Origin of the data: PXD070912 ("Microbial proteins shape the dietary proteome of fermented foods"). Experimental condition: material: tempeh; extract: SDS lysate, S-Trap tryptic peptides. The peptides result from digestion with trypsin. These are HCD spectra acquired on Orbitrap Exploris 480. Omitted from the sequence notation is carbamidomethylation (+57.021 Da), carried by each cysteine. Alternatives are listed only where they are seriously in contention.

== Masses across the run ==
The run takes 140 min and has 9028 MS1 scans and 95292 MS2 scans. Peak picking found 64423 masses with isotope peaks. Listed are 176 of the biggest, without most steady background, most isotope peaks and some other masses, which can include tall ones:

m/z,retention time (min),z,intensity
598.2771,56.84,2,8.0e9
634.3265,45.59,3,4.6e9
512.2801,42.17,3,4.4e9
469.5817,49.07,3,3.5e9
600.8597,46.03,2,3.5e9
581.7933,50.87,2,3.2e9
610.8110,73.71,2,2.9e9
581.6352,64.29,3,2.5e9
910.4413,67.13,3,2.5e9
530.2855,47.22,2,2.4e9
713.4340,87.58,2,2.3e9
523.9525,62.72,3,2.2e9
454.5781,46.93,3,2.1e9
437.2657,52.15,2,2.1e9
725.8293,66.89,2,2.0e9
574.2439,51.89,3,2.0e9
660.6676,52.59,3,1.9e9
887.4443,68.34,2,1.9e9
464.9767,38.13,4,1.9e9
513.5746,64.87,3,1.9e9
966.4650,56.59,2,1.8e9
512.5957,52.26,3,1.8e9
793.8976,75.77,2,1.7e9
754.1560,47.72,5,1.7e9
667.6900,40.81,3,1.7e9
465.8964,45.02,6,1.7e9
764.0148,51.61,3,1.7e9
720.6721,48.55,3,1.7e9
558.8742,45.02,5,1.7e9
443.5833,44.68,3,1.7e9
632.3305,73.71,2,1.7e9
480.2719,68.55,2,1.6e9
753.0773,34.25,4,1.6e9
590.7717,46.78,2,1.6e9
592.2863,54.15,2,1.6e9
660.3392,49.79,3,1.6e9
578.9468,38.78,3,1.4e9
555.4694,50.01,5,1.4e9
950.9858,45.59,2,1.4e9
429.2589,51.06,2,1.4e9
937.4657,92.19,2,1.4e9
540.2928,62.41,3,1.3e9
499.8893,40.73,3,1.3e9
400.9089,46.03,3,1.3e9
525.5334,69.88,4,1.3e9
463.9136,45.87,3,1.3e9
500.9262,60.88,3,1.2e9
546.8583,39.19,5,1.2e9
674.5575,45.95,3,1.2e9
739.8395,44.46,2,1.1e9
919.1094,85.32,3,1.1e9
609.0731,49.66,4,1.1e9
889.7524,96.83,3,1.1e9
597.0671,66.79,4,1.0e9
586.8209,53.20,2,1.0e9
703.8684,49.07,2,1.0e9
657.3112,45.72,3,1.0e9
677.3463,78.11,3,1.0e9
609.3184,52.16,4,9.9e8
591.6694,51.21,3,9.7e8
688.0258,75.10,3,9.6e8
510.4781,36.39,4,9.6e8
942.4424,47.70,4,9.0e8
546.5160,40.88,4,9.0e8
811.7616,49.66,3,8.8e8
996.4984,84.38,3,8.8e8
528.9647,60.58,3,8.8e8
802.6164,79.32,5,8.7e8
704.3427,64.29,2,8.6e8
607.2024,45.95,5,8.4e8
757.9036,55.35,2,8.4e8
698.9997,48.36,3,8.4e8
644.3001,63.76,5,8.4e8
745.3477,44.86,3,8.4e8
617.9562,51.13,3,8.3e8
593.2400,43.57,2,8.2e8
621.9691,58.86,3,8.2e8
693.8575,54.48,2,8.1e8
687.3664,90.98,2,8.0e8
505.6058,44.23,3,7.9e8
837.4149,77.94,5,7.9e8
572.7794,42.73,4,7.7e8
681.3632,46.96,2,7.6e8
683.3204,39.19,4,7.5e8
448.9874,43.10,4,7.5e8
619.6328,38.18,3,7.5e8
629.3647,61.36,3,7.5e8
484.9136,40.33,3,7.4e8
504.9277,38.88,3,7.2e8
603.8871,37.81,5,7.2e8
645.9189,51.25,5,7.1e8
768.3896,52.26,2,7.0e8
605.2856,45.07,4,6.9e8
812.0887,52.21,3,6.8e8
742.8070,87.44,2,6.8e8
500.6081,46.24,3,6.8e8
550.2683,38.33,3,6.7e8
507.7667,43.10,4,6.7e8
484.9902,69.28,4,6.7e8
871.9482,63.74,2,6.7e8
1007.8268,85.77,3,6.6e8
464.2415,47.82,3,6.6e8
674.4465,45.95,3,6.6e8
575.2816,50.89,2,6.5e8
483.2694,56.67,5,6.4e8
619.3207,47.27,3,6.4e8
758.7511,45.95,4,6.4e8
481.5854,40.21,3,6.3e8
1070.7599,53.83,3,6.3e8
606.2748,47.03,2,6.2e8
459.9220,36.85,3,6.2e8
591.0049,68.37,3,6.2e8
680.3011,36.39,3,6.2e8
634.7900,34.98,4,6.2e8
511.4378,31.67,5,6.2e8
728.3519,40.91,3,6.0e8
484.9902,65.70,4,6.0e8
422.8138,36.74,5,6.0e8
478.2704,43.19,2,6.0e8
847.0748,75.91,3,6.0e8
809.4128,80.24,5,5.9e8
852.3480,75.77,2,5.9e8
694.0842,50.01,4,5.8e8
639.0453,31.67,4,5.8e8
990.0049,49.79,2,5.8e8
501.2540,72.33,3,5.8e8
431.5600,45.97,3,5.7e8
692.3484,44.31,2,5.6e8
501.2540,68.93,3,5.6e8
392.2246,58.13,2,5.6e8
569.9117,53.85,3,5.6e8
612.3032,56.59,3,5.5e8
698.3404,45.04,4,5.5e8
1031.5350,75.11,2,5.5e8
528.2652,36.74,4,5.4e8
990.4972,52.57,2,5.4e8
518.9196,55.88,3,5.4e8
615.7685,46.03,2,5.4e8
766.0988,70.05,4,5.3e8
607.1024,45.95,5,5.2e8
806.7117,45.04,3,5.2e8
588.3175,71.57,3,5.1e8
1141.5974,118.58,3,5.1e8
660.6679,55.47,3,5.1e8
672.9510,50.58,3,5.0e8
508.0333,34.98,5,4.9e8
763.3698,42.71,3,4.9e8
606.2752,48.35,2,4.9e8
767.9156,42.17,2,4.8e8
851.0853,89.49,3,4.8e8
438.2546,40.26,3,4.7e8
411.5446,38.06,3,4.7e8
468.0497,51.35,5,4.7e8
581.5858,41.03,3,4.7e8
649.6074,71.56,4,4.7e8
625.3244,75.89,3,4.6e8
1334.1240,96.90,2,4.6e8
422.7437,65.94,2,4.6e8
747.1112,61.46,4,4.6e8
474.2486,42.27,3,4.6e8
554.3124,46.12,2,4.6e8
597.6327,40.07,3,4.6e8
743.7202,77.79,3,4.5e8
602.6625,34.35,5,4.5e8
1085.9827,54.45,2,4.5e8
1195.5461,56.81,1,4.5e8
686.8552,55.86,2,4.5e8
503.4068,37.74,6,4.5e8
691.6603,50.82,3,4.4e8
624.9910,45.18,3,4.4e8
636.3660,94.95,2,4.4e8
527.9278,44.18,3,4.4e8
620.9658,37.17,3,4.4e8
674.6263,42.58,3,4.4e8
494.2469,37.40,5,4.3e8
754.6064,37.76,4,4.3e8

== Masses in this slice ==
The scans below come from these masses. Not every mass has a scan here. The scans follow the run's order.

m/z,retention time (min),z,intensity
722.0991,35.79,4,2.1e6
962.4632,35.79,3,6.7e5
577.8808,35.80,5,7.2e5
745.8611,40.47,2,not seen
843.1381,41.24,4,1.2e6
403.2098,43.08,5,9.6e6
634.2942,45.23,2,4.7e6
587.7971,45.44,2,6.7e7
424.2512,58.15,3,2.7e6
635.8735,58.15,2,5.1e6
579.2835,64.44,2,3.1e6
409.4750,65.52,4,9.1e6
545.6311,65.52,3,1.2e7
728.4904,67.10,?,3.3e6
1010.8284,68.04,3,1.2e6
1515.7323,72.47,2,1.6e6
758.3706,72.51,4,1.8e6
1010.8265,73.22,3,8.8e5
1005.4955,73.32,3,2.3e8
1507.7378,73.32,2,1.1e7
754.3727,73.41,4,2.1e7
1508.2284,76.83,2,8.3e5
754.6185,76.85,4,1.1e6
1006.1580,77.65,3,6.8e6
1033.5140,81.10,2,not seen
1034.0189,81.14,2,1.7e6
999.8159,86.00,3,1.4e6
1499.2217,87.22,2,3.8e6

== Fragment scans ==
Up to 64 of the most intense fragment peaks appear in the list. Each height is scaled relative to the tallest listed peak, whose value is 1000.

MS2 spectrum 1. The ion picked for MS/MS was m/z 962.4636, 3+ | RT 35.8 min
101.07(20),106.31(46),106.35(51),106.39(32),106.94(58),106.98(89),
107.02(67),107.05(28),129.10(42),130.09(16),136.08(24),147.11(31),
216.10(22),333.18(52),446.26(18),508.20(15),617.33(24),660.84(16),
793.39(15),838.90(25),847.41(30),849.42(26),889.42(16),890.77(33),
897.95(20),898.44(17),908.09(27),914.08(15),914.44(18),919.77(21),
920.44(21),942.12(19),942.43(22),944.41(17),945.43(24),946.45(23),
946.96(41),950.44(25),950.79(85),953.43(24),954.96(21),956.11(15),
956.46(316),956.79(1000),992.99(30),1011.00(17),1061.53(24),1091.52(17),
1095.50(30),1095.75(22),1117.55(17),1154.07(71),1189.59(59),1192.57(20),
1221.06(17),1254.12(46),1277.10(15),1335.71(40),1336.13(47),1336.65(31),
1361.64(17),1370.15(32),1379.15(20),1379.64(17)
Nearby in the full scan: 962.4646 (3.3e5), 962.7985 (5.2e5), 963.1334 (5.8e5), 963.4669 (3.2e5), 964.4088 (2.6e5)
Labelled peaks: 147.11 (y(1) +K); 333.18 (y(3) +GE); 446.26 (y(4) +I); 617.33 (y(6) +GN); 849.42 (y(8) +TM); 1091.52 (y(10) +NQ); 1192.57 (y(11) +T); 660.84 (y(12)++ +K); 946.96 (y(17)++); 1011.00 (y(18)++ +K); 1061.53 (y(19)++ +T); 1154.07 (y(21)++ +GQ); 1189.59 (y(22)++ +A); 1254.12 (y(23)++ +E); 890.77 (y(24)+++ +Y); 1379.15 (y(25)++ +S); 919.77 (y(25)+++); 216.10 (b(2) +QS); 508.20 (b(4) +YE); 847.41 (b(15)++); 954.96 (b(17)++ +TN); 1277.10 (b(23)++); 1370.15 (b(25)++ +GE); 129.10 (y(1)-H2O); 130.09 (y(1)-NH3); 838.90 (b(15)-NH3++); 889.42 (b(16)-NH3++); 946.45 (b(17)-NH3++); 1361.64 (b(25)-NH3++); 101.07 (a(1)); 956.46 (precursor-H2O+++); 956.79 (precursor-NH3+++); 136.08 (imm Y)
Putative IDs:
  QSYEAGQTKGRTEEKTNQTMGNIGEK (99%)

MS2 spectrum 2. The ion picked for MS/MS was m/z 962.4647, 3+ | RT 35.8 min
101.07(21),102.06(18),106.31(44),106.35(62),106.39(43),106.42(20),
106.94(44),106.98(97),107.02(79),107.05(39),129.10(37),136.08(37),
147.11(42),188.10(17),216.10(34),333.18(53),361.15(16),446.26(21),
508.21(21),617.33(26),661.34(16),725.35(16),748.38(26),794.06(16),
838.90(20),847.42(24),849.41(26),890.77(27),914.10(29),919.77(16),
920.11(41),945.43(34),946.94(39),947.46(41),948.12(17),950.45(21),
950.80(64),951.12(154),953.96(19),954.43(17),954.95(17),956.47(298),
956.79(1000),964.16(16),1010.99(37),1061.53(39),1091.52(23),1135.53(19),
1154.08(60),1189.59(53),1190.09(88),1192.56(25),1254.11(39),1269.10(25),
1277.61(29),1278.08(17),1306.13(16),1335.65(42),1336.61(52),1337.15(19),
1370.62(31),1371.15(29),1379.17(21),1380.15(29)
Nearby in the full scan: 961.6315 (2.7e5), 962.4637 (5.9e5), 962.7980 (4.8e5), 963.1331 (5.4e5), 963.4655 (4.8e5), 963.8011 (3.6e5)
The same precursor as scan 1 and at about the same time. Recurring here: scan 1's y(10), y(11), y(19)++, y(21)++, y(22)++, y(23)++, y(24)+++ and y(25)++.
Labelled peaks: 147.11 (y(1) +K); 333.18 (y(3) +GE); 446.26 (y(4) +I); 617.33 (y(6) +GN); 748.38 (y(7) +M); 849.41 (y(8) +T); 1091.52 (y(10) +NQ); 1192.56 (y(11) +T); 725.35 (y(13)++ +EK); 1061.53 (y(19)++); 1154.08 (y(21)++ +GQ); 1189.59 (y(22)++ +A); 1254.11 (y(23)++ +E); 1335.65 (y(24)++ +Y); 890.77 (y(24)+++); 1379.17 (y(25)++ +S); 216.10 (b(2) +QS); 508.21 (b(4) +YE); 847.42 (b(15)++); 954.95 (b(17)++ +TN); 129.10 (y(1)-H2O); 361.15 (b(3)-H2O); 838.90 (b(15)-NH3++); 101.07 (a(1)); 188.10 (a(2)); 956.47 (precursor-H2O+++); 956.79 (precursor-NH3+++); 102.06 (imm E); 136.08 (imm Y); 1190.09 (y(22)++ isotope)
Putative IDs:
  QSYEAGQTKGRTEEKTNQTMGNIGEK (99%)

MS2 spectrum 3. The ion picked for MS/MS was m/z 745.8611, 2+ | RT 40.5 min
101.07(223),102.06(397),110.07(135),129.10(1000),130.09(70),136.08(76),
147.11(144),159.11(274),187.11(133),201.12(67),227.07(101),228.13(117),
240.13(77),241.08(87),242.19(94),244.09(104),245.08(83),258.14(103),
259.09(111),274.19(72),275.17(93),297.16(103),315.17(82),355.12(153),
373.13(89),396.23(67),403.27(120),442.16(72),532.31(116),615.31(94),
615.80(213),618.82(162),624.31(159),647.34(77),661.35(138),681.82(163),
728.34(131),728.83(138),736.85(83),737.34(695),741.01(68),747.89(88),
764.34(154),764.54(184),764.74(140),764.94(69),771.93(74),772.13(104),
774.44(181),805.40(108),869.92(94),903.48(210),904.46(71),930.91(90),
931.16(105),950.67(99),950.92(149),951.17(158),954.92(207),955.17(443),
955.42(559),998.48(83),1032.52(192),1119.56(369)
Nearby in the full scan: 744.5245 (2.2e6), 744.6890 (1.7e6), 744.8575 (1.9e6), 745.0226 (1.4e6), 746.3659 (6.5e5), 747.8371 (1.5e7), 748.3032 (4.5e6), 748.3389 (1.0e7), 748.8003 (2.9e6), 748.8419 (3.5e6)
Labelled peaks: 147.11 (y(1) +K); 275.17 (y(2) +Q); 403.27 (y(3) +K); 532.31 (y(4) +E); 661.35 (y(5) +E); 774.44 (y(6) +L); 903.48 (y(7) +E); 1032.52 (y(8) +E); 1119.56 (y(9) +S); 624.31 (y(10)++ +Q); 244.09 (b(2) +EN); 129.10 (y(1)-H2O); 130.09 (y(1)-NH3); 258.14 (y(2)-NH3); 615.31 (y(10)-H2O++); 615.80 (y(10)-NH3++); 227.07 (b(2)-NH3); 355.12 (b(3)-NH3); 442.16 (b(4)-NH3); 102.06 (a(1)); 736.85 (precursor-H2O++); 737.34 (precursor-NH3++); 101.07 (imm Q)
Putative IDs:
  ENQSEELEEKQK (90%)

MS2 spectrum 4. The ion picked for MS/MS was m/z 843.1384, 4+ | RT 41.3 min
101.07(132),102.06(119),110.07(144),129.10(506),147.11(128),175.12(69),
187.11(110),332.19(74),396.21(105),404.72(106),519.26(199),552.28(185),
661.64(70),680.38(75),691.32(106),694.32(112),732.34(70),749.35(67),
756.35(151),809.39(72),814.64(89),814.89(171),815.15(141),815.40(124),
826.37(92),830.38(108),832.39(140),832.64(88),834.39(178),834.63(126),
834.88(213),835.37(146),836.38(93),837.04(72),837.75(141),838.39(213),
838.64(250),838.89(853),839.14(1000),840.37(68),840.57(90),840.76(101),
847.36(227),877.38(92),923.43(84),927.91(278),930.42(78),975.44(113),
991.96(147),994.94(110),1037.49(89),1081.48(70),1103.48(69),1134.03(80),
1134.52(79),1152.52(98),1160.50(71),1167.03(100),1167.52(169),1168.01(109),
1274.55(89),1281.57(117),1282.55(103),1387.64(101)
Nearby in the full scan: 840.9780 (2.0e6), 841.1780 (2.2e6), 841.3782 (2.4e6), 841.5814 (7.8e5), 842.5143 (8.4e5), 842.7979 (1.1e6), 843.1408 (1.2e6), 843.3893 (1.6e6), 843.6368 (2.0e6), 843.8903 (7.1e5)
Labelled peaks: 147.11 (y(1) +K); 332.19 (y(4) +GGA); 552.28 (y(6) +GY); 680.38 (y(7) +K); 404.72 (y(8)++ +Q); 1037.49 (y(10) +ND); 519.26 (y(10)++); 1152.52 (y(11) +D); 691.32 (y(13)++ +TQ); 877.38 (y(16)++ +ENE); 927.91 (y(17)++ +T); 991.96 (y(18)++ +K); 661.64 (y(18)+++); 1134.03 (y(21)++ +GNL); 756.35 (y(21)+++); 732.34 (b(6)); 847.36 (b(7) +D); 975.44 (b(8) +Q); 1103.48 (b(9) +Q); 1160.50 (b(10) +G); 1274.55 (b(11) +N); 1387.64 (b(12) +L); 694.32 (b(12)++); 930.42 (b(16)++); 994.94 (b(17)++ +E); 1167.03 (b(20)++ +TQD); 1281.57 (b(22)++ +ND); 129.10 (y(1)-H2O); 396.21 (y(8)-NH3++); 1134.52 (y(11)-H2O); 749.35 (b(13)-H2O++); 187.11 (a(2)); 838.64 (precursor-H2O++++); 838.89 (precursor-NH3++++); 101.07 (imm Q); 102.06 (imm E); 839.14 (precursor-NH3++++ isotope); 1167.52 (b(20)++ isotope)
Putative IDs:
  DVTREMDQQGNLKTENETQDNDQKGYGGAK (99%)

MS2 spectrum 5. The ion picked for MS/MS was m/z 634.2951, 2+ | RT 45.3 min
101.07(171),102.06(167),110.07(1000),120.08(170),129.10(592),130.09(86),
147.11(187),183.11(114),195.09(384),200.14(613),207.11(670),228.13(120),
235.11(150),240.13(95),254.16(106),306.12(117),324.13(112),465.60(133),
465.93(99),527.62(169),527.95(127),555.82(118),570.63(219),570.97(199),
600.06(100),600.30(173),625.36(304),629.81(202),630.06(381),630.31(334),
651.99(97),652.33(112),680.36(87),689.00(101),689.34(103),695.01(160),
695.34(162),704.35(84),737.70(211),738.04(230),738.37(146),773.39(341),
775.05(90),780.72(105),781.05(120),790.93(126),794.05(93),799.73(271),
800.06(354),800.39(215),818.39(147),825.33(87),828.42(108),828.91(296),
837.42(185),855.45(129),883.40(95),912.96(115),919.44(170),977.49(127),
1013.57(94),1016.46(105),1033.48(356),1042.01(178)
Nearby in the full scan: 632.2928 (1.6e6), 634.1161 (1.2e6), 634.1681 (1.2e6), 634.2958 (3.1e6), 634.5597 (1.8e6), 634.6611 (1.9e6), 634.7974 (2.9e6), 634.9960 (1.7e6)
Labelled peaks: 147.11 (y(1) +K); 704.35 (y(6)); 818.39 (y(7) +N); 919.44 (y(8) +T); 1033.48 (y(9) +N); 235.11 (b(2) +SF); 129.10 (y(1)-H2O); 130.09 (y(1)-NH3); 800.39 (y(7)-H2O); 1016.46 (y(9)-NH3); 207.11 (a(2)); 102.06 (imm E); 120.08 (imm F)
Putative IDs:
  SFNTNEDIAEK (90%)

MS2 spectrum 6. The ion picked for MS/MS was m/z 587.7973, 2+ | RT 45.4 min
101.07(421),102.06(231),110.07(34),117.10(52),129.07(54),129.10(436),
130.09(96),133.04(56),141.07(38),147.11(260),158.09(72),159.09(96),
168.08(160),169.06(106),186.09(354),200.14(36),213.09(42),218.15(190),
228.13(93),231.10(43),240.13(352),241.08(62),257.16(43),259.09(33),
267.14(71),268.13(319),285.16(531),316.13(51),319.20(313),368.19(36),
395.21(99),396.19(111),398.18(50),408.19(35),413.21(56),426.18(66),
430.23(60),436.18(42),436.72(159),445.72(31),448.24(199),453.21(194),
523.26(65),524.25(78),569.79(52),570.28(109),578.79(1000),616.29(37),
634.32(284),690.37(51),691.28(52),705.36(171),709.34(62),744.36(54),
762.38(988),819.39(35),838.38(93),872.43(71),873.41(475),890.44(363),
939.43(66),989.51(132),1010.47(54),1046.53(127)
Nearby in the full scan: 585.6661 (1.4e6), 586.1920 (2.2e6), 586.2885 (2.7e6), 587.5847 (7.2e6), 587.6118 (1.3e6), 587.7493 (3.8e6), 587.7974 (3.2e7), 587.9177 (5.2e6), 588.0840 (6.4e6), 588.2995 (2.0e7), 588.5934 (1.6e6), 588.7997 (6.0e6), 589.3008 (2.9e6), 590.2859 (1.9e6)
Labelled peaks: 147.11 (y(1) +K); 218.15 (y(2) +A); 319.20 (y(3) +T); 448.24 (y(4) +E); 634.32 (y(5) +W); 705.36 (y(6) +A); 762.38 (y(7) +G); 890.44 (y(8) +Q); 445.72 (y(8)++); 989.51 (y(9) +V); 1046.53 (y(10) +G); 186.09 (b(2) +QG); 285.16 (b(3) +V); 413.21 (b(4) +Q); 129.10 (y(1)-H2O); 130.09 (y(1)-NH3); 200.14 (y(2)-H2O); 430.23 (y(4)-H2O); 872.43 (y(8)-H2O); 873.41 (y(8)-NH3); 436.72 (y(8)-H2O++); 168.08 (b(2)-H2O); 169.06 (b(2)-NH3); 267.14 (b(3)-H2O); 268.13 (b(3)-NH3); 395.21 (b(4)-H2O); 396.19 (b(4)-NH3); 453.21 (b(5)-NH3); 523.26 (b(6)-H2O); 524.25 (b(6)-NH3); 709.34 (b(7)-H2O); 838.38 (b(8)-H2O); 939.43 (b(9)-H2O); 1010.47 (b(10)-H2O); 101.07 (a(1)); 158.09 (a(2)); 257.16 (a(3)); 578.79 (precursor-H2O++); 129.07 (int(GA)); 213.09 (int(ET-H2O)); 228.13 (int(VQ)); 231.10 (int(ET)); 316.13 (int(WE)); 102.06 (imm E); 159.09 (imm W)
Putative IDs:
  QGVQGAWETAK (99%)

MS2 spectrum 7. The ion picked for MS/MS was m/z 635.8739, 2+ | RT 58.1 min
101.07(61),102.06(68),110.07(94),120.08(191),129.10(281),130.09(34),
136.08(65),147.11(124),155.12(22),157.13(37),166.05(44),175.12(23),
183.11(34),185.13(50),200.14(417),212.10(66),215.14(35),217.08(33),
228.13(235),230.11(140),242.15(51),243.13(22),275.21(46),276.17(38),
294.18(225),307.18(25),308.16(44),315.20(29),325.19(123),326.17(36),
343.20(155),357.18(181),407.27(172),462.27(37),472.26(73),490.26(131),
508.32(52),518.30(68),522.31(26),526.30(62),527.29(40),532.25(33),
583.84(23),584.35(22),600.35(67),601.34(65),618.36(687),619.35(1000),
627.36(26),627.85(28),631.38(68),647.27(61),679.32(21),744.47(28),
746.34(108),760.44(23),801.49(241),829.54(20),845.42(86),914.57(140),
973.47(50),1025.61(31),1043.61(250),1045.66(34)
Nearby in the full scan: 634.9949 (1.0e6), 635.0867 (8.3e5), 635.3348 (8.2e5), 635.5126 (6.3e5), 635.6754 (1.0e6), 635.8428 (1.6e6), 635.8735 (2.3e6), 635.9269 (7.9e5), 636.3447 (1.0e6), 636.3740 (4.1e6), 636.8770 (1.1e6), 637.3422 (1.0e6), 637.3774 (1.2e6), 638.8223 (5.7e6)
Labelled peaks: 147.11 (y(1) +K); 275.21 (y(2) +K); 518.30 (y(5) +GAD); 631.38 (y(6) +I); 744.47 (y(7) +I); 801.49 (y(8) +G); 914.57 (y(9) +I); 1043.61 (y(10) +E); 522.31 (y(10)++); 228.13 (b(2) +NI); 357.18 (b(3) +E); 527.29 (b(5) +IG); 129.10 (y(1)-H2O); 130.09 (y(1)-NH3); 1025.61 (y(10)-H2O); 200.14 (a(2)); 627.36 (precursor-NH3++); 242.15 (int(IGA)); 102.06 (imm E)
Putative IDs:
  NIEIGIIGADKK (99%)

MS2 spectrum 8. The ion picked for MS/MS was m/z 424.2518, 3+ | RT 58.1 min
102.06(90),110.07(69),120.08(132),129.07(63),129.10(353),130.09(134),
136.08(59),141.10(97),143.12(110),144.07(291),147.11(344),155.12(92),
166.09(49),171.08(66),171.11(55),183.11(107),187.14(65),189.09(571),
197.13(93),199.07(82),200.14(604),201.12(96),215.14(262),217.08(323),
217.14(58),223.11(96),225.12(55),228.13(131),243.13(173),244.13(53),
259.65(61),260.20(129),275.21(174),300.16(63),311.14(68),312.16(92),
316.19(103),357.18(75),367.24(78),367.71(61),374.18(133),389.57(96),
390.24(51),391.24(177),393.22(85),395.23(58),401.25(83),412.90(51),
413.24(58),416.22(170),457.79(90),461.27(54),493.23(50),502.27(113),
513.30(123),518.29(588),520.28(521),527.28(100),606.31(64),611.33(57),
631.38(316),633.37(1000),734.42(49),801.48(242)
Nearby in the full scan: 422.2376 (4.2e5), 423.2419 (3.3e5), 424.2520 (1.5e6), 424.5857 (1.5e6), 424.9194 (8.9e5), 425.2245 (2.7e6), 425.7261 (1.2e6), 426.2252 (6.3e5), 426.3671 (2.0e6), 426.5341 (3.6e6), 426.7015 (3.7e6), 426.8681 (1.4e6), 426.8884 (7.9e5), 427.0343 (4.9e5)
Same neutral mass as scan 7, at another charge and at about the same time. Shared peaks include that scan's b(2), b(3), b(5), y(1), y(2), y(5), y(6) and y(8).
Labelled peaks: 147.11 (y(1) +K); 275.21 (y(2) +K); 390.24 (y(3) +D); 461.27 (y(4) +A); 518.29 (y(5) +G); 259.65 (y(5)++); 631.38 (y(6) +I); 316.19 (y(6)++); 801.48 (y(8) +GI); 401.25 (y(8)++); 457.79 (y(9)++ +I); 228.13 (b(2) +NI); 357.18 (b(3) +E); 527.28 (b(5) +IG); 129.10 (y(1)-H2O); 130.09 (y(1)-NH3); 513.30 (y(10)-H2O++); 200.14 (a(2)); 300.16 (int(EIG)); 102.06 (imm E)
Putative IDs:
  NIEIGIIGADKK (99%)

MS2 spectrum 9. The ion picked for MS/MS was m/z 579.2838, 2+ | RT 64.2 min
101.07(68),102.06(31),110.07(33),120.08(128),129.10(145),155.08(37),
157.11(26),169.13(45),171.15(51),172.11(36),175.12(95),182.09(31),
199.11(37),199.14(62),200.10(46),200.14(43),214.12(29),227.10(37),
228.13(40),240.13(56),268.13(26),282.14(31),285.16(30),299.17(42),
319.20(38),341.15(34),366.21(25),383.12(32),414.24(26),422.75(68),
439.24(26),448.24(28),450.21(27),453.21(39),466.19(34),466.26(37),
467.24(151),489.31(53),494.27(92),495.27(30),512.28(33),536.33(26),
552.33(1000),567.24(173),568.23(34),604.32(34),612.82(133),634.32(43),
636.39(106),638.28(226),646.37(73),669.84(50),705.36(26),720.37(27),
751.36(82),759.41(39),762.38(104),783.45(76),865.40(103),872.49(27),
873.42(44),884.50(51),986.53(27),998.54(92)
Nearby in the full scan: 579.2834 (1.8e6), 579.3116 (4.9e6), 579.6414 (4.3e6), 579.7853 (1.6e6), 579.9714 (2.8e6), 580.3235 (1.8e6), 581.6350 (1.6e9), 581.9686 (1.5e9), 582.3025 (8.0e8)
Compared with scan 6, this peptide measures about 17.03 Da lighter. The peaks in common include that scan's y(3), y(4), y(5), y(6) and y(7). Moved by the same mass: scan 6's b(3) to 268.13.
Labelled peaks: 319.20 (y(3) +TAK); 448.24 (y(4) +E); 634.32 (y(5) +W); 705.36 (y(6) +A); 762.38 (y(7) +G); 268.13 (b(3) +[Gln->pyro-Glu]-QGV); 453.21 (b(5) +QG); 129.10 (y(1)-H2O); 200.14 (y(2)-H2O); 873.42 (y(8)-NH3); 240.13 (a(3)); 101.07 (imm Q); 102.06 (imm E)
Putative IDs:
  [Gln->pyro-Glu]-QGVQGAWETAK (90%)
Probable co-eluting peptide: QAVVNPENTFFSVKR [z=3] - 175.12 (y(1)); 200.10 (b(2)); 299.17 (b(3)); 489.31 (y(4)); 512.28 (b(5)); 636.39 (y(5)); 783.45 (y(6)); 884.50 (y(7)); 998.54 (y(8))

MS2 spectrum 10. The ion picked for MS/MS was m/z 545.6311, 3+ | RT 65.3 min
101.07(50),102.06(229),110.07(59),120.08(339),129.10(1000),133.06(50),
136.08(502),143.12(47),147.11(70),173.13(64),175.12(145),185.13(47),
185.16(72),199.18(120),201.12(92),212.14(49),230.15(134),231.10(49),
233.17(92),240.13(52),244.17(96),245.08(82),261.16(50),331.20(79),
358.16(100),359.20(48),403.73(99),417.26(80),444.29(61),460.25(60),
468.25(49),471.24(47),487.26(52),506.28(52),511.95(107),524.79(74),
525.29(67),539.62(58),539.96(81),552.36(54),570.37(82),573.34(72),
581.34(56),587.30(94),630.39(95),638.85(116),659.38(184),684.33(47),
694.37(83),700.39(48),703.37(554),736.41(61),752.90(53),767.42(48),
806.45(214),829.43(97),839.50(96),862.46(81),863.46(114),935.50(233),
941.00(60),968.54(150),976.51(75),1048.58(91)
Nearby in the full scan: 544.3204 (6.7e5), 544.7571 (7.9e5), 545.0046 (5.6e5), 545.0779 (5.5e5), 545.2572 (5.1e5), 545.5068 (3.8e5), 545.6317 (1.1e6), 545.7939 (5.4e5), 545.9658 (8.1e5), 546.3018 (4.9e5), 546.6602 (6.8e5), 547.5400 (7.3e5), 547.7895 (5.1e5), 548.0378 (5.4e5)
Labelled peaks: 175.12 (y(1) +R); 417.26 (y(3) +KN); 659.38 (y(5) +IE); 806.45 (y(6) +F); 403.73 (y(6)++); 935.50 (y(7) +E); 468.25 (y(7)++); 1048.58 (y(8) +I); 524.79 (y(8)++); 581.34 (y(9)++ +I); 638.85 (y(10)++ +D); 703.37 (y(11)++ +E); 767.42 (y(12)++ +K); 511.95 (y(12)+++); 230.15 (b(2) +TK); 359.20 (b(3) +E); 587.30 (b(5) +DI); 700.39 (b(6) +I); 829.43 (b(7) +E); 976.51 (b(8) +F); 694.37 (y(11)-H2O++); 212.14 (b(2)-H2O); 331.20 (a(3)); 539.62 (precursor-H2O+++); 539.96 (precursor-NH3+++); 233.17 (int(FI-CO)); 245.08 (int(ED)); 261.16 (int(FI)); 358.16 (int(EDI)); 471.24 (int(EDII)); 102.06 (imm E); 120.08 (imm F)
Putative IDs:
  TKEDIIEFIEKNR (99%)

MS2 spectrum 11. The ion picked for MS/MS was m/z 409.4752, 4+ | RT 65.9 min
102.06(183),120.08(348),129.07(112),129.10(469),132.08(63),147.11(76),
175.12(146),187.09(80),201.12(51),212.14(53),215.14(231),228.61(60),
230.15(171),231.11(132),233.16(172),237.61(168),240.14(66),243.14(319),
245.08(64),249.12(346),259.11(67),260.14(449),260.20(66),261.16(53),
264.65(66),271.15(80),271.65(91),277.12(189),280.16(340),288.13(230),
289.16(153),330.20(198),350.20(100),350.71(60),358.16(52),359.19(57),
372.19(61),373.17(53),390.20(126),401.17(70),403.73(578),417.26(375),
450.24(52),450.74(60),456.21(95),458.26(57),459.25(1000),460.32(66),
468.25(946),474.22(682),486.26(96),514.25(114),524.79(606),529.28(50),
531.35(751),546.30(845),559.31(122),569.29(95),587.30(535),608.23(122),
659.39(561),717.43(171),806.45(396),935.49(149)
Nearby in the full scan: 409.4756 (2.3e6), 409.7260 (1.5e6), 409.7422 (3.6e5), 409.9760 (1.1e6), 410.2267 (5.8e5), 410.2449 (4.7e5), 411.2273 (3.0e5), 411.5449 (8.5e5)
The same neutral mass as scan 10, at another charge. Shared peaks include scan 10's y(1), y(3), y(5), y(6), y(6)++, y(7), y(7)++ and y(8)++.
Labelled peaks: 175.12 (y(1) +R); 289.16 (y(2) +N); 417.26 (y(3) +K); 546.30 (y(4) +E); 659.39 (y(5) +I); 330.20 (y(5)++); 806.45 (y(6) +F); 403.73 (y(6)++); 935.49 (y(7) +E); 468.25 (y(7)++); 524.79 (y(8)++ +I); 350.20 (y(8)+++); 230.15 (b(2) +TK); 359.19 (b(3) +E); 474.22 (b(4) +D); 237.61 (b(4)++); 587.30 (b(5) +I); 271.15 (y(2)-H2O); 264.65 (y(4)-H2O++); 459.25 (y(7)-H2O++); 212.14 (b(2)-H2O); 456.21 (b(4)-H2O); 228.61 (b(4)-H2O++); 569.29 (b(5)-H2O); 559.31 (a(5)); 215.14 (int(IE-CO)); 233.16 (int(FI-CO)); 243.14 (int(IE)); 245.08 (int(ED)); 249.12 (int(EF-CO)); 259.11 (int(EF-H2O)); 261.16 (int(FI)); 277.12 (int(EF)); 358.16 (int(EDI)); 372.19 (int(IEF-H2O)); 373.17 (int(KED)); 390.20 (int(IEF)); 486.26 (int(KEDI)); 102.06 (imm E); 120.08 (imm F)
Putative IDs:
  TKEDIIEFIEKNR (99%)

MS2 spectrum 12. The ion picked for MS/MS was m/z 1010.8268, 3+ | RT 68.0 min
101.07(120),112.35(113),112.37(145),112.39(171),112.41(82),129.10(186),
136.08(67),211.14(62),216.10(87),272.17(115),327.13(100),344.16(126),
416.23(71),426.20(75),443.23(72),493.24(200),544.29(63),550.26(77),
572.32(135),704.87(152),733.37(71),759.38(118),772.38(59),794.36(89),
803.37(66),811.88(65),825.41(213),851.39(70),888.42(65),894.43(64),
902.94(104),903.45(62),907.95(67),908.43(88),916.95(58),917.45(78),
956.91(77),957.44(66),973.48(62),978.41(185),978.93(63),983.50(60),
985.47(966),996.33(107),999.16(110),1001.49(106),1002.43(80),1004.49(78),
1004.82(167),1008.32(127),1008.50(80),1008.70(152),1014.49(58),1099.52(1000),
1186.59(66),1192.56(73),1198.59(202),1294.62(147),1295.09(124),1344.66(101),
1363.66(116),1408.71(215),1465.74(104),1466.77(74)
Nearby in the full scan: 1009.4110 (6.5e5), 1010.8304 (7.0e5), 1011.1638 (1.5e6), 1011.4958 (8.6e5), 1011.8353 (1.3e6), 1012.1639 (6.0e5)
Labelled peaks: 272.17 (y(2) +PR); 416.23 (y(4) +GS); 544.29 (y(5) +Q); 759.38 (y(7) +SQ); 888.42 (y(8) +E); 985.47 (y(9) +P); 493.24 (y(9)++); 1099.52 (y(10) +N); 550.26 (y(10)++); 1198.59 (y(11) +V); 1408.71 (y(13) +PL); 704.87 (y(13)++); 1465.74 (y(14) +G); 733.37 (y(14)++); 1186.59 (y(21)++); 1294.62 (y(23)++ +SE); 216.10 (b(2) +QS); 344.16 (b(3) +Q); 443.23 (b(4) +V); 772.38 (b(7) +SEL); 1363.66 (b(12)); 811.88 (b(14)++ +W[Oxidation]G); 916.95 (b(16)++ +PL); 825.41 (y(15)-H2O++); 327.13 (b(3)-NH3); 426.20 (b(4)-NH3); 803.37 (b(14)-NH3++); 851.39 (b(15)-H2O++); 907.95 (b(16)-H2O++); 908.43 (b(16)-NH3++); 1014.49 (b(18)-H2O++); 101.07 (a(1)); 1004.82 (precursor-H2O+++); 211.14 (int(PL)); 136.08 (imm Y); 917.45 (b(16)++ isotope)
Putative IDs:
  QSQVSELKYEGNW[Oxidation]GPLVNPESQQGSPR (90%)

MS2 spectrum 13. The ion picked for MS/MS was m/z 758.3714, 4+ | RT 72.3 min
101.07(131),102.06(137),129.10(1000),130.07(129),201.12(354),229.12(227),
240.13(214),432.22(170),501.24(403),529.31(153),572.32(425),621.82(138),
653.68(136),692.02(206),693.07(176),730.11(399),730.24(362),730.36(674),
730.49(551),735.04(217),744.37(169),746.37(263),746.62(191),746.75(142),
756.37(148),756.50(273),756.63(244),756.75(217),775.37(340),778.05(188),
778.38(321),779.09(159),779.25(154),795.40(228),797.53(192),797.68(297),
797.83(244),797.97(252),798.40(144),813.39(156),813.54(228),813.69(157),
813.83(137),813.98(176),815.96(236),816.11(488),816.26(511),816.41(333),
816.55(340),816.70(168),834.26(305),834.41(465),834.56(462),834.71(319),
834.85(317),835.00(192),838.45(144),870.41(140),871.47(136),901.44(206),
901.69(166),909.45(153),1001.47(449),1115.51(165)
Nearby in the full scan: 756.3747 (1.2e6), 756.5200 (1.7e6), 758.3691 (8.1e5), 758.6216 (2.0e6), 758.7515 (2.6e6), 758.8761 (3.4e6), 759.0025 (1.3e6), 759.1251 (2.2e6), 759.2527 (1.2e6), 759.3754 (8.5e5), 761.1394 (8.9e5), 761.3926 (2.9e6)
Labelled peaks: 432.22 (y(4)); 775.37 (y(7) +SQQ); 1001.47 (y(9) +PE); 501.24 (y(9)++); 1115.51 (y(10) +N); 834.41 (y(15)++); 101.07 (a(1)); 102.06 (imm E)
Putative IDs:
  QSQVSELKYEGNWGPLVNPESQQGSP[Oxidation]R (35%)
  none of these (65%)

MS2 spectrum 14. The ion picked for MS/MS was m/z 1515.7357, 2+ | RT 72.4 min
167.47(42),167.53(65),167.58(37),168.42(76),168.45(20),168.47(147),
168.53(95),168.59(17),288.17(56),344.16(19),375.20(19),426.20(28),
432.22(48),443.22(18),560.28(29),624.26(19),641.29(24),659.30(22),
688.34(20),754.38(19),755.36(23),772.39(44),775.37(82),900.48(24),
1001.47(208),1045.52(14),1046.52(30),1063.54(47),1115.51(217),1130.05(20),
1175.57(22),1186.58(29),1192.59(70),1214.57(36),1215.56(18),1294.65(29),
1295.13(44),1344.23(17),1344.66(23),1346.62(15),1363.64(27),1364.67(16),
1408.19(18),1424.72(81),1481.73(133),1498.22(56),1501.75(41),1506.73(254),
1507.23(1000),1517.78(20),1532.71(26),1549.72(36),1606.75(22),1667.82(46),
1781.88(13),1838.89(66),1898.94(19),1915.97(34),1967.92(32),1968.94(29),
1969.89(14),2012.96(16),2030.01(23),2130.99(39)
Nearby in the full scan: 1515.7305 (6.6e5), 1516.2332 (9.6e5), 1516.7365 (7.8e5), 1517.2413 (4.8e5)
Same neutral mass as scan 12, in a different charge state, but 4 min later. A modification may sit on another residue here, which would move the fragments between the two sites. Recurring here: scan 12's b(3), b(4), b(7), b(12) and y(21)++.
Labelled peaks: 288.17 (y(2) +P[Oxidation]R); 375.20 (y(3) +S); 432.22 (y(4) +G); 560.28 (y(5) +Q); 688.34 (y(6) +Q); 775.37 (y(7) +S); 1001.47 (y(9) +PE); 1115.51 (y(10) +N); 1214.57 (y(11) +V); 1424.72 (y(13) +PL); 1481.73 (y(14) +G); 1667.82 (y(15) +W); 1781.88 (y(16) +N); 1838.89 (y(17) +G); 1967.92 (y(18) +E); 2130.99 (y(19) +Y); 1130.05 (y(20)++ +K); 1186.58 (y(21)++ +L); 1408.19 (y(25)++); 344.16 (b(3) +QSQ); 443.22 (b(4) +V); 659.30 (b(6) +SE); 772.39 (b(7) +L); 900.48 (b(8) +K); 1063.54 (b(9) +Y); 1192.59 (b(10) +E); 1363.64 (b(12) +GN); 1549.72 (b(13) +W); 1606.75 (b(14) +G); 1915.97 (b(17) +PLV); 2030.01 (b(18) +N); 426.20 (b(4)-NH3); 641.29 (b(6)-H2O); 754.38 (b(7)-H2O); 755.36 (b(7)-NH3); 1045.52 (b(9)-H2O); 1046.52 (b(9)-NH3); 1175.57 (b(10)-NH3); 1346.62 (b(12)-NH3); 1532.71 (b(13)-NH3); 1898.94 (b(17)-NH3); 2012.96 (b(18)-NH3); 1506.73 (precursor-H2O++); 1507.23 (precursor-NH3++)
Putative IDs:
  QSQVSELKYEGNWGPLVNPESQQGSP[Oxidation]R (75%)
  none of these (25%)

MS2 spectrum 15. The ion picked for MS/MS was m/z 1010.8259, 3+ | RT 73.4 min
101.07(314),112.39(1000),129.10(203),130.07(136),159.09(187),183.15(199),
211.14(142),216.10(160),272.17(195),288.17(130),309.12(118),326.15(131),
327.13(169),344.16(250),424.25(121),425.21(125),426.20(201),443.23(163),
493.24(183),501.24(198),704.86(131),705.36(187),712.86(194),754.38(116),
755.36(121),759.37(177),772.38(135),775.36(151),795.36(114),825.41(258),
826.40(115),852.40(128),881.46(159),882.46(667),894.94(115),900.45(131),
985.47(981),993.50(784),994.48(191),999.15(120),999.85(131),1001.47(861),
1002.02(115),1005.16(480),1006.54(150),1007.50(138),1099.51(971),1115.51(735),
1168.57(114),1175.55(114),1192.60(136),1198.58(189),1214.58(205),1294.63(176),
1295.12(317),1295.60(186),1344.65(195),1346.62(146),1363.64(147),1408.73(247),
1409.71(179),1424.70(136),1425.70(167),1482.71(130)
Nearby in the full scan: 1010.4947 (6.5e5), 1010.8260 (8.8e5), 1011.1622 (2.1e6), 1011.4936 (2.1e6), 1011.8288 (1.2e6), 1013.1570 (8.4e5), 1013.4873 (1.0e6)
Labelled peaks: 272.17 (y(2) +PR); 759.37 (y(7)); 1001.47 (y(9) +P[Oxidation]E); 501.24 (y(9)++); 1115.51 (y(10) +N); 1214.58 (y(11) +V); 1424.70 (y(13) +PL); 712.86 (y(13)++); 1294.63 (y(23)++); 216.10 (b(2) +QS); 344.16 (b(3) +Q); 443.23 (b(4) +V); 772.38 (b(7) +SEL); 1192.60 (b(10) +KYE); 1363.64 (b(12) +GN); 775.36 (b(13)++ +W); 852.40 (b(15)++ +GP); 825.41 (y(15)-H2O++); 326.15 (b(3)-H2O); 327.13 (b(3)-NH3); 425.21 (b(4)-H2O); 426.20 (b(4)-NH3); 754.38 (b(7)-H2O); 755.36 (b(7)-NH3); 882.46 (b(8)-H2O); 1175.55 (b(10)-NH3); 1346.62 (b(12)-NH3); 795.36 (b(14)-NH3++); 101.07 (a(1)); 1005.16 (precursor-NH3+++); 183.15 (int(PL-CO)); 211.14 (int(PL)); 424.25 (int(PLVN)); 159.09 (imm W); 1295.12 (y(23)++ isotope); 1425.70 (y(13) isotope)
Putative IDs:
  QSQVSELKYEGNWGPLVNP[Oxidation]ESQQGSPR (40%)
  QSQVSELKYEGNWGP[Oxidation]LVNPESQQGSPR (20%)
  QSQVSELKYEGNW[Oxidation]GPLVNPESQQGSPR (5%)
  none of these (35%)
The site of the modification is ambiguous.

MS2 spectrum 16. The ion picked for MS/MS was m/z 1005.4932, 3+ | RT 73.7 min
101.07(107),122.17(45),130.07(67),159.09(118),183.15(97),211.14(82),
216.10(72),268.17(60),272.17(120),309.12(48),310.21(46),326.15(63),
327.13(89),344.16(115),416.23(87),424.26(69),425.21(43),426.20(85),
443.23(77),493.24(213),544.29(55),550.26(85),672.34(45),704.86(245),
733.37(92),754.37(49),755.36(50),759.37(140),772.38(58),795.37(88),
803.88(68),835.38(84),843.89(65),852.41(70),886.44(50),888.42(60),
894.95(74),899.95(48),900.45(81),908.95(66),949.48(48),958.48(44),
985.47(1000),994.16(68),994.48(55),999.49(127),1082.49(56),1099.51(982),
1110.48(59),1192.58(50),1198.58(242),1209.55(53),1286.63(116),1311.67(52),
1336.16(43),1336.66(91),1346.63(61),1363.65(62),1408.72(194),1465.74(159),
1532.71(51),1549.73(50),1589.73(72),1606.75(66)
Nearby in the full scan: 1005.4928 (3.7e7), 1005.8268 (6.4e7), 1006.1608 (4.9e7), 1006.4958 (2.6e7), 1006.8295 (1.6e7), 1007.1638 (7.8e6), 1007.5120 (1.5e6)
Against scan 12, the neutral mass is about 16.00 Da lighter. Shared peaks include scan 12's y(9)++, y(10), y(10)++, y(11), y(13), y(13)++, y(14) and y(14)++. Shifted by that mass, divided by the ion's charge: scan 12's b(14)++ to 803.88, b(16)++ to 908.95, y(23)++ to 1286.63.
Labelled peaks: 272.17 (y(2) +PR); 416.23 (y(4) +GS); 544.29 (y(5) +Q); 672.34 (y(6) +Q); 759.37 (y(7) +S); 888.42 (y(8) +E); 985.47 (y(9) +P); 493.24 (y(9)++); 1099.51 (y(10) +N); 550.26 (y(10)++); 1198.58 (y(11) +V); 1311.67 (y(12) +L); 1408.72 (y(13) +P); 704.86 (y(13)++); 1465.74 (y(14) +G); 733.37 (y(14)++); 1286.63 (y(23)++); 1336.16 (y(24)++ +V); 216.10 (b(2) +QS); 344.16 (b(3) +Q); 443.23 (b(4) +V); 772.38 (b(7) +SEL); 1192.58 (b(10) +KYE); 1363.65 (b(12) +GN); 1549.73 (b(13) +W); 1606.75 (b(14) +G); 803.88 (b(14)++); 852.41 (b(15)++ +P); 908.95 (b(16)++ +L); 958.48 (b(17)++ +V); 1082.49 (y(10)-NH3); 326.15 (b(3)-H2O); 327.13 (b(3)-NH3); 426.20 (b(4)-NH3); 754.37 (b(7)-H2O); 755.36 (b(7)-NH3); 1346.63 (b(12)-NH3); 1532.71 (b(13)-NH3); 1589.73 (b(14)-NH3); 795.37 (b(14)-NH3++); 843.89 (b(15)-NH3++); 899.95 (b(16)-H2O++); 949.48 (b(17)-H2O++); 101.07 (a(1)); 999.49 (precursor-H2O+++); 183.15 (int(PL-CO)); 211.14 (int(PL)); 268.17 (int(GPL)); 310.21 (int(PLV)); 424.26 (int(PLVN)); 159.09 (imm W); 900.45 (b(16)-H2O++ isotope); 1336.66 (y(24)++ isotope)
Putative IDs:
  QSQVSELKYEGNWGPLVNPESQQGSPR (99%)

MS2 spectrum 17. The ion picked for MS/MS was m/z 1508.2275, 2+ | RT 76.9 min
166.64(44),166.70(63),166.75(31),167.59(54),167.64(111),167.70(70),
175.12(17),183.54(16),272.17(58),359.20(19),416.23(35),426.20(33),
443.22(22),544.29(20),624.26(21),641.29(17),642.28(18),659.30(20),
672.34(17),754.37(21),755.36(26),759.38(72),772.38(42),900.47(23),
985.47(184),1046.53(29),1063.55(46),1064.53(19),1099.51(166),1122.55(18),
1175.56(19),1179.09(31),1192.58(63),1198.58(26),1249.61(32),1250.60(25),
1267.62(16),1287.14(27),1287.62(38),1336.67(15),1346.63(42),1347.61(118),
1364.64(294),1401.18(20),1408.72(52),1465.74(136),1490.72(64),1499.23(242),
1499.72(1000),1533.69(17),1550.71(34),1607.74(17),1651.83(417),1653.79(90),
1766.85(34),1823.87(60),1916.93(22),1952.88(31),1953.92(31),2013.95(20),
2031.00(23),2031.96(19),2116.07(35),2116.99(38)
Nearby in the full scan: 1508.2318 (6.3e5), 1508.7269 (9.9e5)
Compared with scan 16, the neutral mass is about 0.98 Da heavier. Recurring here: scan 16's y(5), y(6), y(7), y(9), y(10), y(11), y(13) and y(14). Shifted by that mass, divided by the ion's charge: scan 16's b(12) to 1364.64, b(13) to 1550.71, b(14) to 1607.74, y(24)++ to 1336.67.
Labelled peaks: 175.12 (y(1) +R); 272.17 (y(2) +P); 359.20 (y(3) +S); 416.23 (y(4) +G); 544.29 (y(5) +Q); 672.34 (y(6) +Q); 759.38 (y(7) +S); 985.47 (y(9) +PE); 1099.51 (y(10) +N); 1198.58 (y(11) +V); 1408.72 (y(13) +PL); 1465.74 (y(14) +G); 1651.83 (y(15) +W); 1766.85 (y(16) +N[Deamidated]); 1823.87 (y(17) +G); 1952.88 (y(18) +E); 1122.55 (y(20)++ +KY); 1179.09 (y(21)++ +L); 1336.67 (y(24)++ +VSE); 443.22 (b(4)); 659.30 (b(6) +SE); 772.38 (b(7) +L); 900.47 (b(8) +K); 1063.55 (b(9) +Y); 1192.58 (b(10) +E); 1249.61 (b(11) +G); 1364.64 (b(12) +N[Deamidated]); 1550.71 (b(13) +W); 1607.74 (b(14) +G); 1916.93 (b(17) +PLV); 2031.00 (b(18) +N); 1064.53 (b(19)++ +P); 426.20 (b(4)-NH3); 641.29 (b(6)-H2O); 642.28 (b(6)-NH3); 754.37 (b(7)-H2O); 755.36 (b(7)-NH3); 1046.53 (b(9)-NH3); 1175.56 (b(10)-NH3); 1346.63 (b(12)-H2O); 1347.61 (b(12)-NH3); 1533.69 (b(13)-NH3); 2013.95 (b(18)-NH3); 1499.23 (precursor-H2O++); 1499.72 (precursor-NH3++)
Putative IDs:
  QSQVSELKYEGN[Deamidated]WGPLVNPESQQGSPR (99%)

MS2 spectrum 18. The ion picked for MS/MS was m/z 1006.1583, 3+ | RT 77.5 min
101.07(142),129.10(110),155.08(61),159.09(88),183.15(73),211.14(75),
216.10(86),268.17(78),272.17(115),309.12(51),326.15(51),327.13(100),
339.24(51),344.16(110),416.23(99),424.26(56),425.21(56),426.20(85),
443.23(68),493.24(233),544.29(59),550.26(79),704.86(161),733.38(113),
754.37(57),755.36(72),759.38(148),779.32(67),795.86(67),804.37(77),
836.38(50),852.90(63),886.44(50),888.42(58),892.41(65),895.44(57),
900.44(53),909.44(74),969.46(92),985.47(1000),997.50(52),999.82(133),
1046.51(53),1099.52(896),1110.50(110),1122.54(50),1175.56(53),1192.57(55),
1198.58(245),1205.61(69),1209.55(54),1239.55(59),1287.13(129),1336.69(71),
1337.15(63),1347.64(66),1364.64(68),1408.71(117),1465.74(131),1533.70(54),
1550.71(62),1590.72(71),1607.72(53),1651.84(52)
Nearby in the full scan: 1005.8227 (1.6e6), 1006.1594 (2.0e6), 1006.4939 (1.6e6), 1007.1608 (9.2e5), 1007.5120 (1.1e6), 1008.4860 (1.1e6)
Labelled peaks: 272.17 (y(2) +PR); 416.23 (y(4) +GS); 544.29 (y(5) +Q); 759.38 (y(7) +SQ); 888.42 (y(8) +E); 985.47 (y(9) +P); 493.24 (y(9)++); 1099.52 (y(10) +N); 550.26 (y(10)++); 1198.58 (y(11) +V); 1408.71 (y(13) +PL); 704.86 (y(13)++); 1465.74 (y(14) +G); 733.38 (y(14)++); 1651.84 (y(15) +W); 1122.54 (y(20)++); 1287.13 (y(23)++ +SEL); 216.10 (b(2) +QS); 344.16 (b(3) +Q); 443.23 (b(4) +V); 1364.64 (b(12)); 1550.71 (b(13) +W); 1607.72 (b(14) +G); 804.37 (b(14)++); 852.90 (b(15)++ +P); 909.44 (b(16)++ +L); 326.15 (b(3)-H2O); 327.13 (b(3)-NH3); 425.21 (b(4)-H2O); 426.20 (b(4)-NH3); 754.37 (b(7)-H2O); 755.36 (b(7)-NH3); 1046.51 (b(9)-NH3); 1175.56 (b(10)-NH3); 1533.70 (b(13)-NH3); 1590.72 (b(14)-NH3); 795.86 (b(14)-NH3++); 900.44 (b(16)-H2O++); 101.07 (a(1)); 999.82 (precursor-H2O+++); 155.08 (int(GP)); 183.15 (int(PL-CO)); 211.14 (int(PL)); 268.17 (int(GPL)); 424.26 (int(PLVN)); 159.09 (imm W)
Putative IDs:
  QSQVSELKYEGN[Deamidated]WGPLVNPESQQGSPR picked at isotope +1 (90%)

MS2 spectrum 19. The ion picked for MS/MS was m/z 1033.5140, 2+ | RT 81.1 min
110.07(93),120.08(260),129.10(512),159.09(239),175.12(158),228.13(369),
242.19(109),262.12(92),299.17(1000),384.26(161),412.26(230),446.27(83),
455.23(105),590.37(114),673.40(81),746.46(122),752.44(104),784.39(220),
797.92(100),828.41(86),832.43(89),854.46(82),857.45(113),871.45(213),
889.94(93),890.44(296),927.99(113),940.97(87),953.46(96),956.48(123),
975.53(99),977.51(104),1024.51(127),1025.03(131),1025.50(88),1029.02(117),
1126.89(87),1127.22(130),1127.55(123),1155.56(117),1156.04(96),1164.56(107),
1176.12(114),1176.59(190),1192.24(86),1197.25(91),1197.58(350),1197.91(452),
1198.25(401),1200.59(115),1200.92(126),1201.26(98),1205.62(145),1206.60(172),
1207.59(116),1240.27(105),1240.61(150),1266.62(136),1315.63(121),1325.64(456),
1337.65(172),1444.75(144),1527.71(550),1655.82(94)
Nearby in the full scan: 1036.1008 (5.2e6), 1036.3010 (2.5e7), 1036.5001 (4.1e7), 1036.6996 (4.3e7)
Labelled peaks: 175.12 (y(1) +R); 446.27 (y(4) +LSA); 1266.62 (y(11)); 299.17 (b(3) +QGL); 412.26 (b(4) +L); 890.44 (y(8)-H2O); 1197.58 (b(12)-NH3); 384.26 (a(4)); 1024.51 (precursor-NH3++); 110.07 (imm H); 120.08 (imm F)
Putative IDs:
  QGLLGCLGFNPGMHHLSAR picked at isotope +1 (30%)
  none of these (70%)

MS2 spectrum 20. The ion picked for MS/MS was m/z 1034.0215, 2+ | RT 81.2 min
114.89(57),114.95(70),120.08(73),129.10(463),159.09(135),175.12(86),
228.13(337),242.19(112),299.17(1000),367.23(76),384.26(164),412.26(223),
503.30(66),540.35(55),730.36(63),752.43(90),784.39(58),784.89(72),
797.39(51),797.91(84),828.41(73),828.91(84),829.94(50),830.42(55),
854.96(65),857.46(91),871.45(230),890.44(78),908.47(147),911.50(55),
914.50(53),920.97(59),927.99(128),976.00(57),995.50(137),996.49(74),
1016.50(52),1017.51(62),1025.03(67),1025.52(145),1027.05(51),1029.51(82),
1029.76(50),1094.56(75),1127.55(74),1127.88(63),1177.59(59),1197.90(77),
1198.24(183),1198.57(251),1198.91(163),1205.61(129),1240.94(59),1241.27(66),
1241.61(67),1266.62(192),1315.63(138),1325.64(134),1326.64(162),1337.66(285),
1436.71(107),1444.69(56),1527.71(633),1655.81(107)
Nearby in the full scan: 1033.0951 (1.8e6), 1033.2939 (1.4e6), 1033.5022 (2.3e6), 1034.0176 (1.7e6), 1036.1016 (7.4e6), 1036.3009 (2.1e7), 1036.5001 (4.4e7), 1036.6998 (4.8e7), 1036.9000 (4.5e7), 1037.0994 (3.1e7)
Labelled peaks: 175.12 (y(1) +R); 1266.62 (y(11)); 1436.71 (y(13) +LG); 299.17 (b(3) +QGL); 412.26 (b(4) +L); 890.44 (y(8)-H2O); 384.26 (a(4)); 120.08 (imm F)
Putative IDs:
  QGLLGCLGFNPGMHHLSAR picked at isotope +2 (55%)
  none of these (45%)

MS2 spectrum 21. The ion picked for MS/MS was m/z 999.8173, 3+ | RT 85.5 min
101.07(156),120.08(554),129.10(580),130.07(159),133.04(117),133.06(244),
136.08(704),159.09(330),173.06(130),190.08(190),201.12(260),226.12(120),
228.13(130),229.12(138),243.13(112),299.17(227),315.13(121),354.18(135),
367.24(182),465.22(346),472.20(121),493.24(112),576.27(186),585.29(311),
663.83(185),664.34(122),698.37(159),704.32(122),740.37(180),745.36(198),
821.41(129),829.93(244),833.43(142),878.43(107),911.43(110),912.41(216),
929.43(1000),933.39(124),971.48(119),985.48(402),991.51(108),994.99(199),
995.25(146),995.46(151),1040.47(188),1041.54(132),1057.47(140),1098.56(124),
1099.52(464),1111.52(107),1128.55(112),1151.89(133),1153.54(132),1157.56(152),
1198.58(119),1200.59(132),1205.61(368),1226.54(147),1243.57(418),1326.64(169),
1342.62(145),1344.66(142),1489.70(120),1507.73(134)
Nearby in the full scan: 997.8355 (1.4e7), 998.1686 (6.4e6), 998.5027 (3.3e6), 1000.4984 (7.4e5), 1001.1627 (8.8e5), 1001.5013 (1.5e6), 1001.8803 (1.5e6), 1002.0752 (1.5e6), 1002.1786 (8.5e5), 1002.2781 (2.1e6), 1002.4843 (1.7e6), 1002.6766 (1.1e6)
Labelled peaks: 985.48 (y(9)); 493.24 (y(9)++); 1099.52 (y(10) +N); 1198.58 (y(11) +V); 1040.47 (y(19)-H2O++); 1111.52 (b(20)-NH3++); 101.07 (a(1)); 136.08 (imm Y); 159.09 (imm W)
Putative IDs:
  QSQVSELKYEGN[Ammonia-loss]WGPLVNPESQQGSPR (15%)
  Q[Ammonia-loss]SQVSELKYEGNWGPLVNPESQQGSPR (10%)
  QSQ[Ammonia-loss]VSELKYEGNWGPLVNPESQQGSPR (10%)
  none of these (65%)
The site of the modification is ambiguous.

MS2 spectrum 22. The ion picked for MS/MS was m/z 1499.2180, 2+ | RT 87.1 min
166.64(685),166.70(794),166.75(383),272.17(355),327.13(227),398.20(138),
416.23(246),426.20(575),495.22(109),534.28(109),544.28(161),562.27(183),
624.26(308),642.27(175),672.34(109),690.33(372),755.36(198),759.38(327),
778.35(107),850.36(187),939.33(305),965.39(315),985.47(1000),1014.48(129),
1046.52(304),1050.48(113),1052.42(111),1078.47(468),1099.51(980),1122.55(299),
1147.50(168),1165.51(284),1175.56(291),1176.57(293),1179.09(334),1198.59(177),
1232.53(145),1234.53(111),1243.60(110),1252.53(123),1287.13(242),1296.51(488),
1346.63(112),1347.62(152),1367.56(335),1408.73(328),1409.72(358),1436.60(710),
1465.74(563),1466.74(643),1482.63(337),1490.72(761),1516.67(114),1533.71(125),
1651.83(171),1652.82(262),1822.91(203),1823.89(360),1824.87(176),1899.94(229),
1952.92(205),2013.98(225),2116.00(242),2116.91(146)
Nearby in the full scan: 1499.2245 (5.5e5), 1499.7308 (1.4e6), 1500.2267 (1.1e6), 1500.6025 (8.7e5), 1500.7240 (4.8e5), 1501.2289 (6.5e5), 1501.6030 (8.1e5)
Against scan 16, this peptide measures about 17.04 Da lighter. Recurring here: scan 16's y(4), y(5), y(7), y(9), y(10), y(11), y(13) and y(14). Moved by the same mass: that scan's b(4) to 426.20, b(7) to 755.36, b(10) to 1175.56, b(12) to 1346.63.
Labelled peaks: 272.17 (y(2) +PR); 416.23 (y(4) +GS); 544.28 (y(5) +Q); 759.38 (y(7) +SQ); 985.47 (y(9) +PE); 1099.51 (y(10) +N); 1198.59 (y(11) +V); 1408.73 (y(13) +PL); 1465.74 (y(14) +G); 1651.83 (y(15) +W); 327.13 (b(3) +[Gln->pyro-Glu]-QSQ); 426.20 (b(4) +V); 642.27 (b(6) +SE); 755.36 (b(7) +L); 1046.52 (b(9) +KY); 1175.56 (b(10) +E); 1346.63 (b(12) +GN); 495.22 (b(5)-H2O); 624.26 (b(6)-H2O); 398.20 (a(4)); 1176.57 (b(10) isotope); 1347.62 (b(12) isotope); 1409.72 (y(13) isotope); 1466.74 (y(14) isotope); 1652.82 (y(15) isotope)
Putative IDs:
  [Gln->pyro-Glu]-QSQVSELKYEGNWGPLVNPESQQGSPR (99%)

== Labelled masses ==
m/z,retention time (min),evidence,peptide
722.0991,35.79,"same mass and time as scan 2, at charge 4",QSYEAGQTKGRTEEKTNQTMGNIGEK
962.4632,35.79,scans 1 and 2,QSYEAGQTKGRTEEKTNQTMGNIGEK
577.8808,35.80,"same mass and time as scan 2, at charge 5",QSYEAGQTKGRTEEKTNQTMGNIGEK
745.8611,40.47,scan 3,ENQSEELEEKQK
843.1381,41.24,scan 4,DVTREMDQQGNLKTENETQDNDQKGYGGAK
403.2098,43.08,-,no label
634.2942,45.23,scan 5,SFNTNEDIAEK
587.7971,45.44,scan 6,QGVQGAWETAK
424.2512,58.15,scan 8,NIEIGIIGADKK
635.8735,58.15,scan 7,NIEIGIIGADKK
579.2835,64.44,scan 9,[Gln->pyro-Glu]-QGVQGAWETAK
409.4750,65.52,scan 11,TKEDIIEFIEKNR
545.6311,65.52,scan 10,TKEDIIEFIEKNR
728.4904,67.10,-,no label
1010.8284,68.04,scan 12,QSQVSELKYEGNW[Oxidation]GPLVNPESQQGSPR
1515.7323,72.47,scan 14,QSQVSELKYEGNWGPLVNPESQQGSP[Oxidation]R (uncertain)
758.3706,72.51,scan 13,QSQVSELKYEGNWGPLVNPESQQGSP[Oxidation]R (only a guess)
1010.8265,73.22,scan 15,QSQVSELKYEGNWGPLVNP[Oxidation]ESQQGSPR (only a guess)
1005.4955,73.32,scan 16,QSQVSELKYEGNWGPLVNPESQQGSPR
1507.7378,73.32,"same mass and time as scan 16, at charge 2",QSQVSELKYEGNWGPLVNPESQQGSPR
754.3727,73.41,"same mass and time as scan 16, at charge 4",QSQVSELKYEGNWGPLVNPESQQGSPR
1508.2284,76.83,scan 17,QSQVSELKYEGN[Deamidated]WGPLVNPESQQGSPR
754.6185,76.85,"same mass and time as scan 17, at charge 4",QSQVSELKYEGN[Deamidated]WGPLVNPESQQGSPR
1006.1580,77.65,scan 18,QSQVSELKYEGN[Deamidated]WGPLVNPESQQGSPR picked at isotope +1
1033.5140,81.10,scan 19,QGLLGCLGFNPGMHHLSAR picked at isotope +1 (only a guess)
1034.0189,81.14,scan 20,QGLLGCLGFNPGMHHLSAR picked at isotope +2 (uncertain)
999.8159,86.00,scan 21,QSQVSELKYEGN[Ammonia-loss]WGPLVNPESQQGSPR (only a guess)
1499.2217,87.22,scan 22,[Gln->pyro-Glu]-QSQVSELKYEGNWGPLVNPESQQGSPR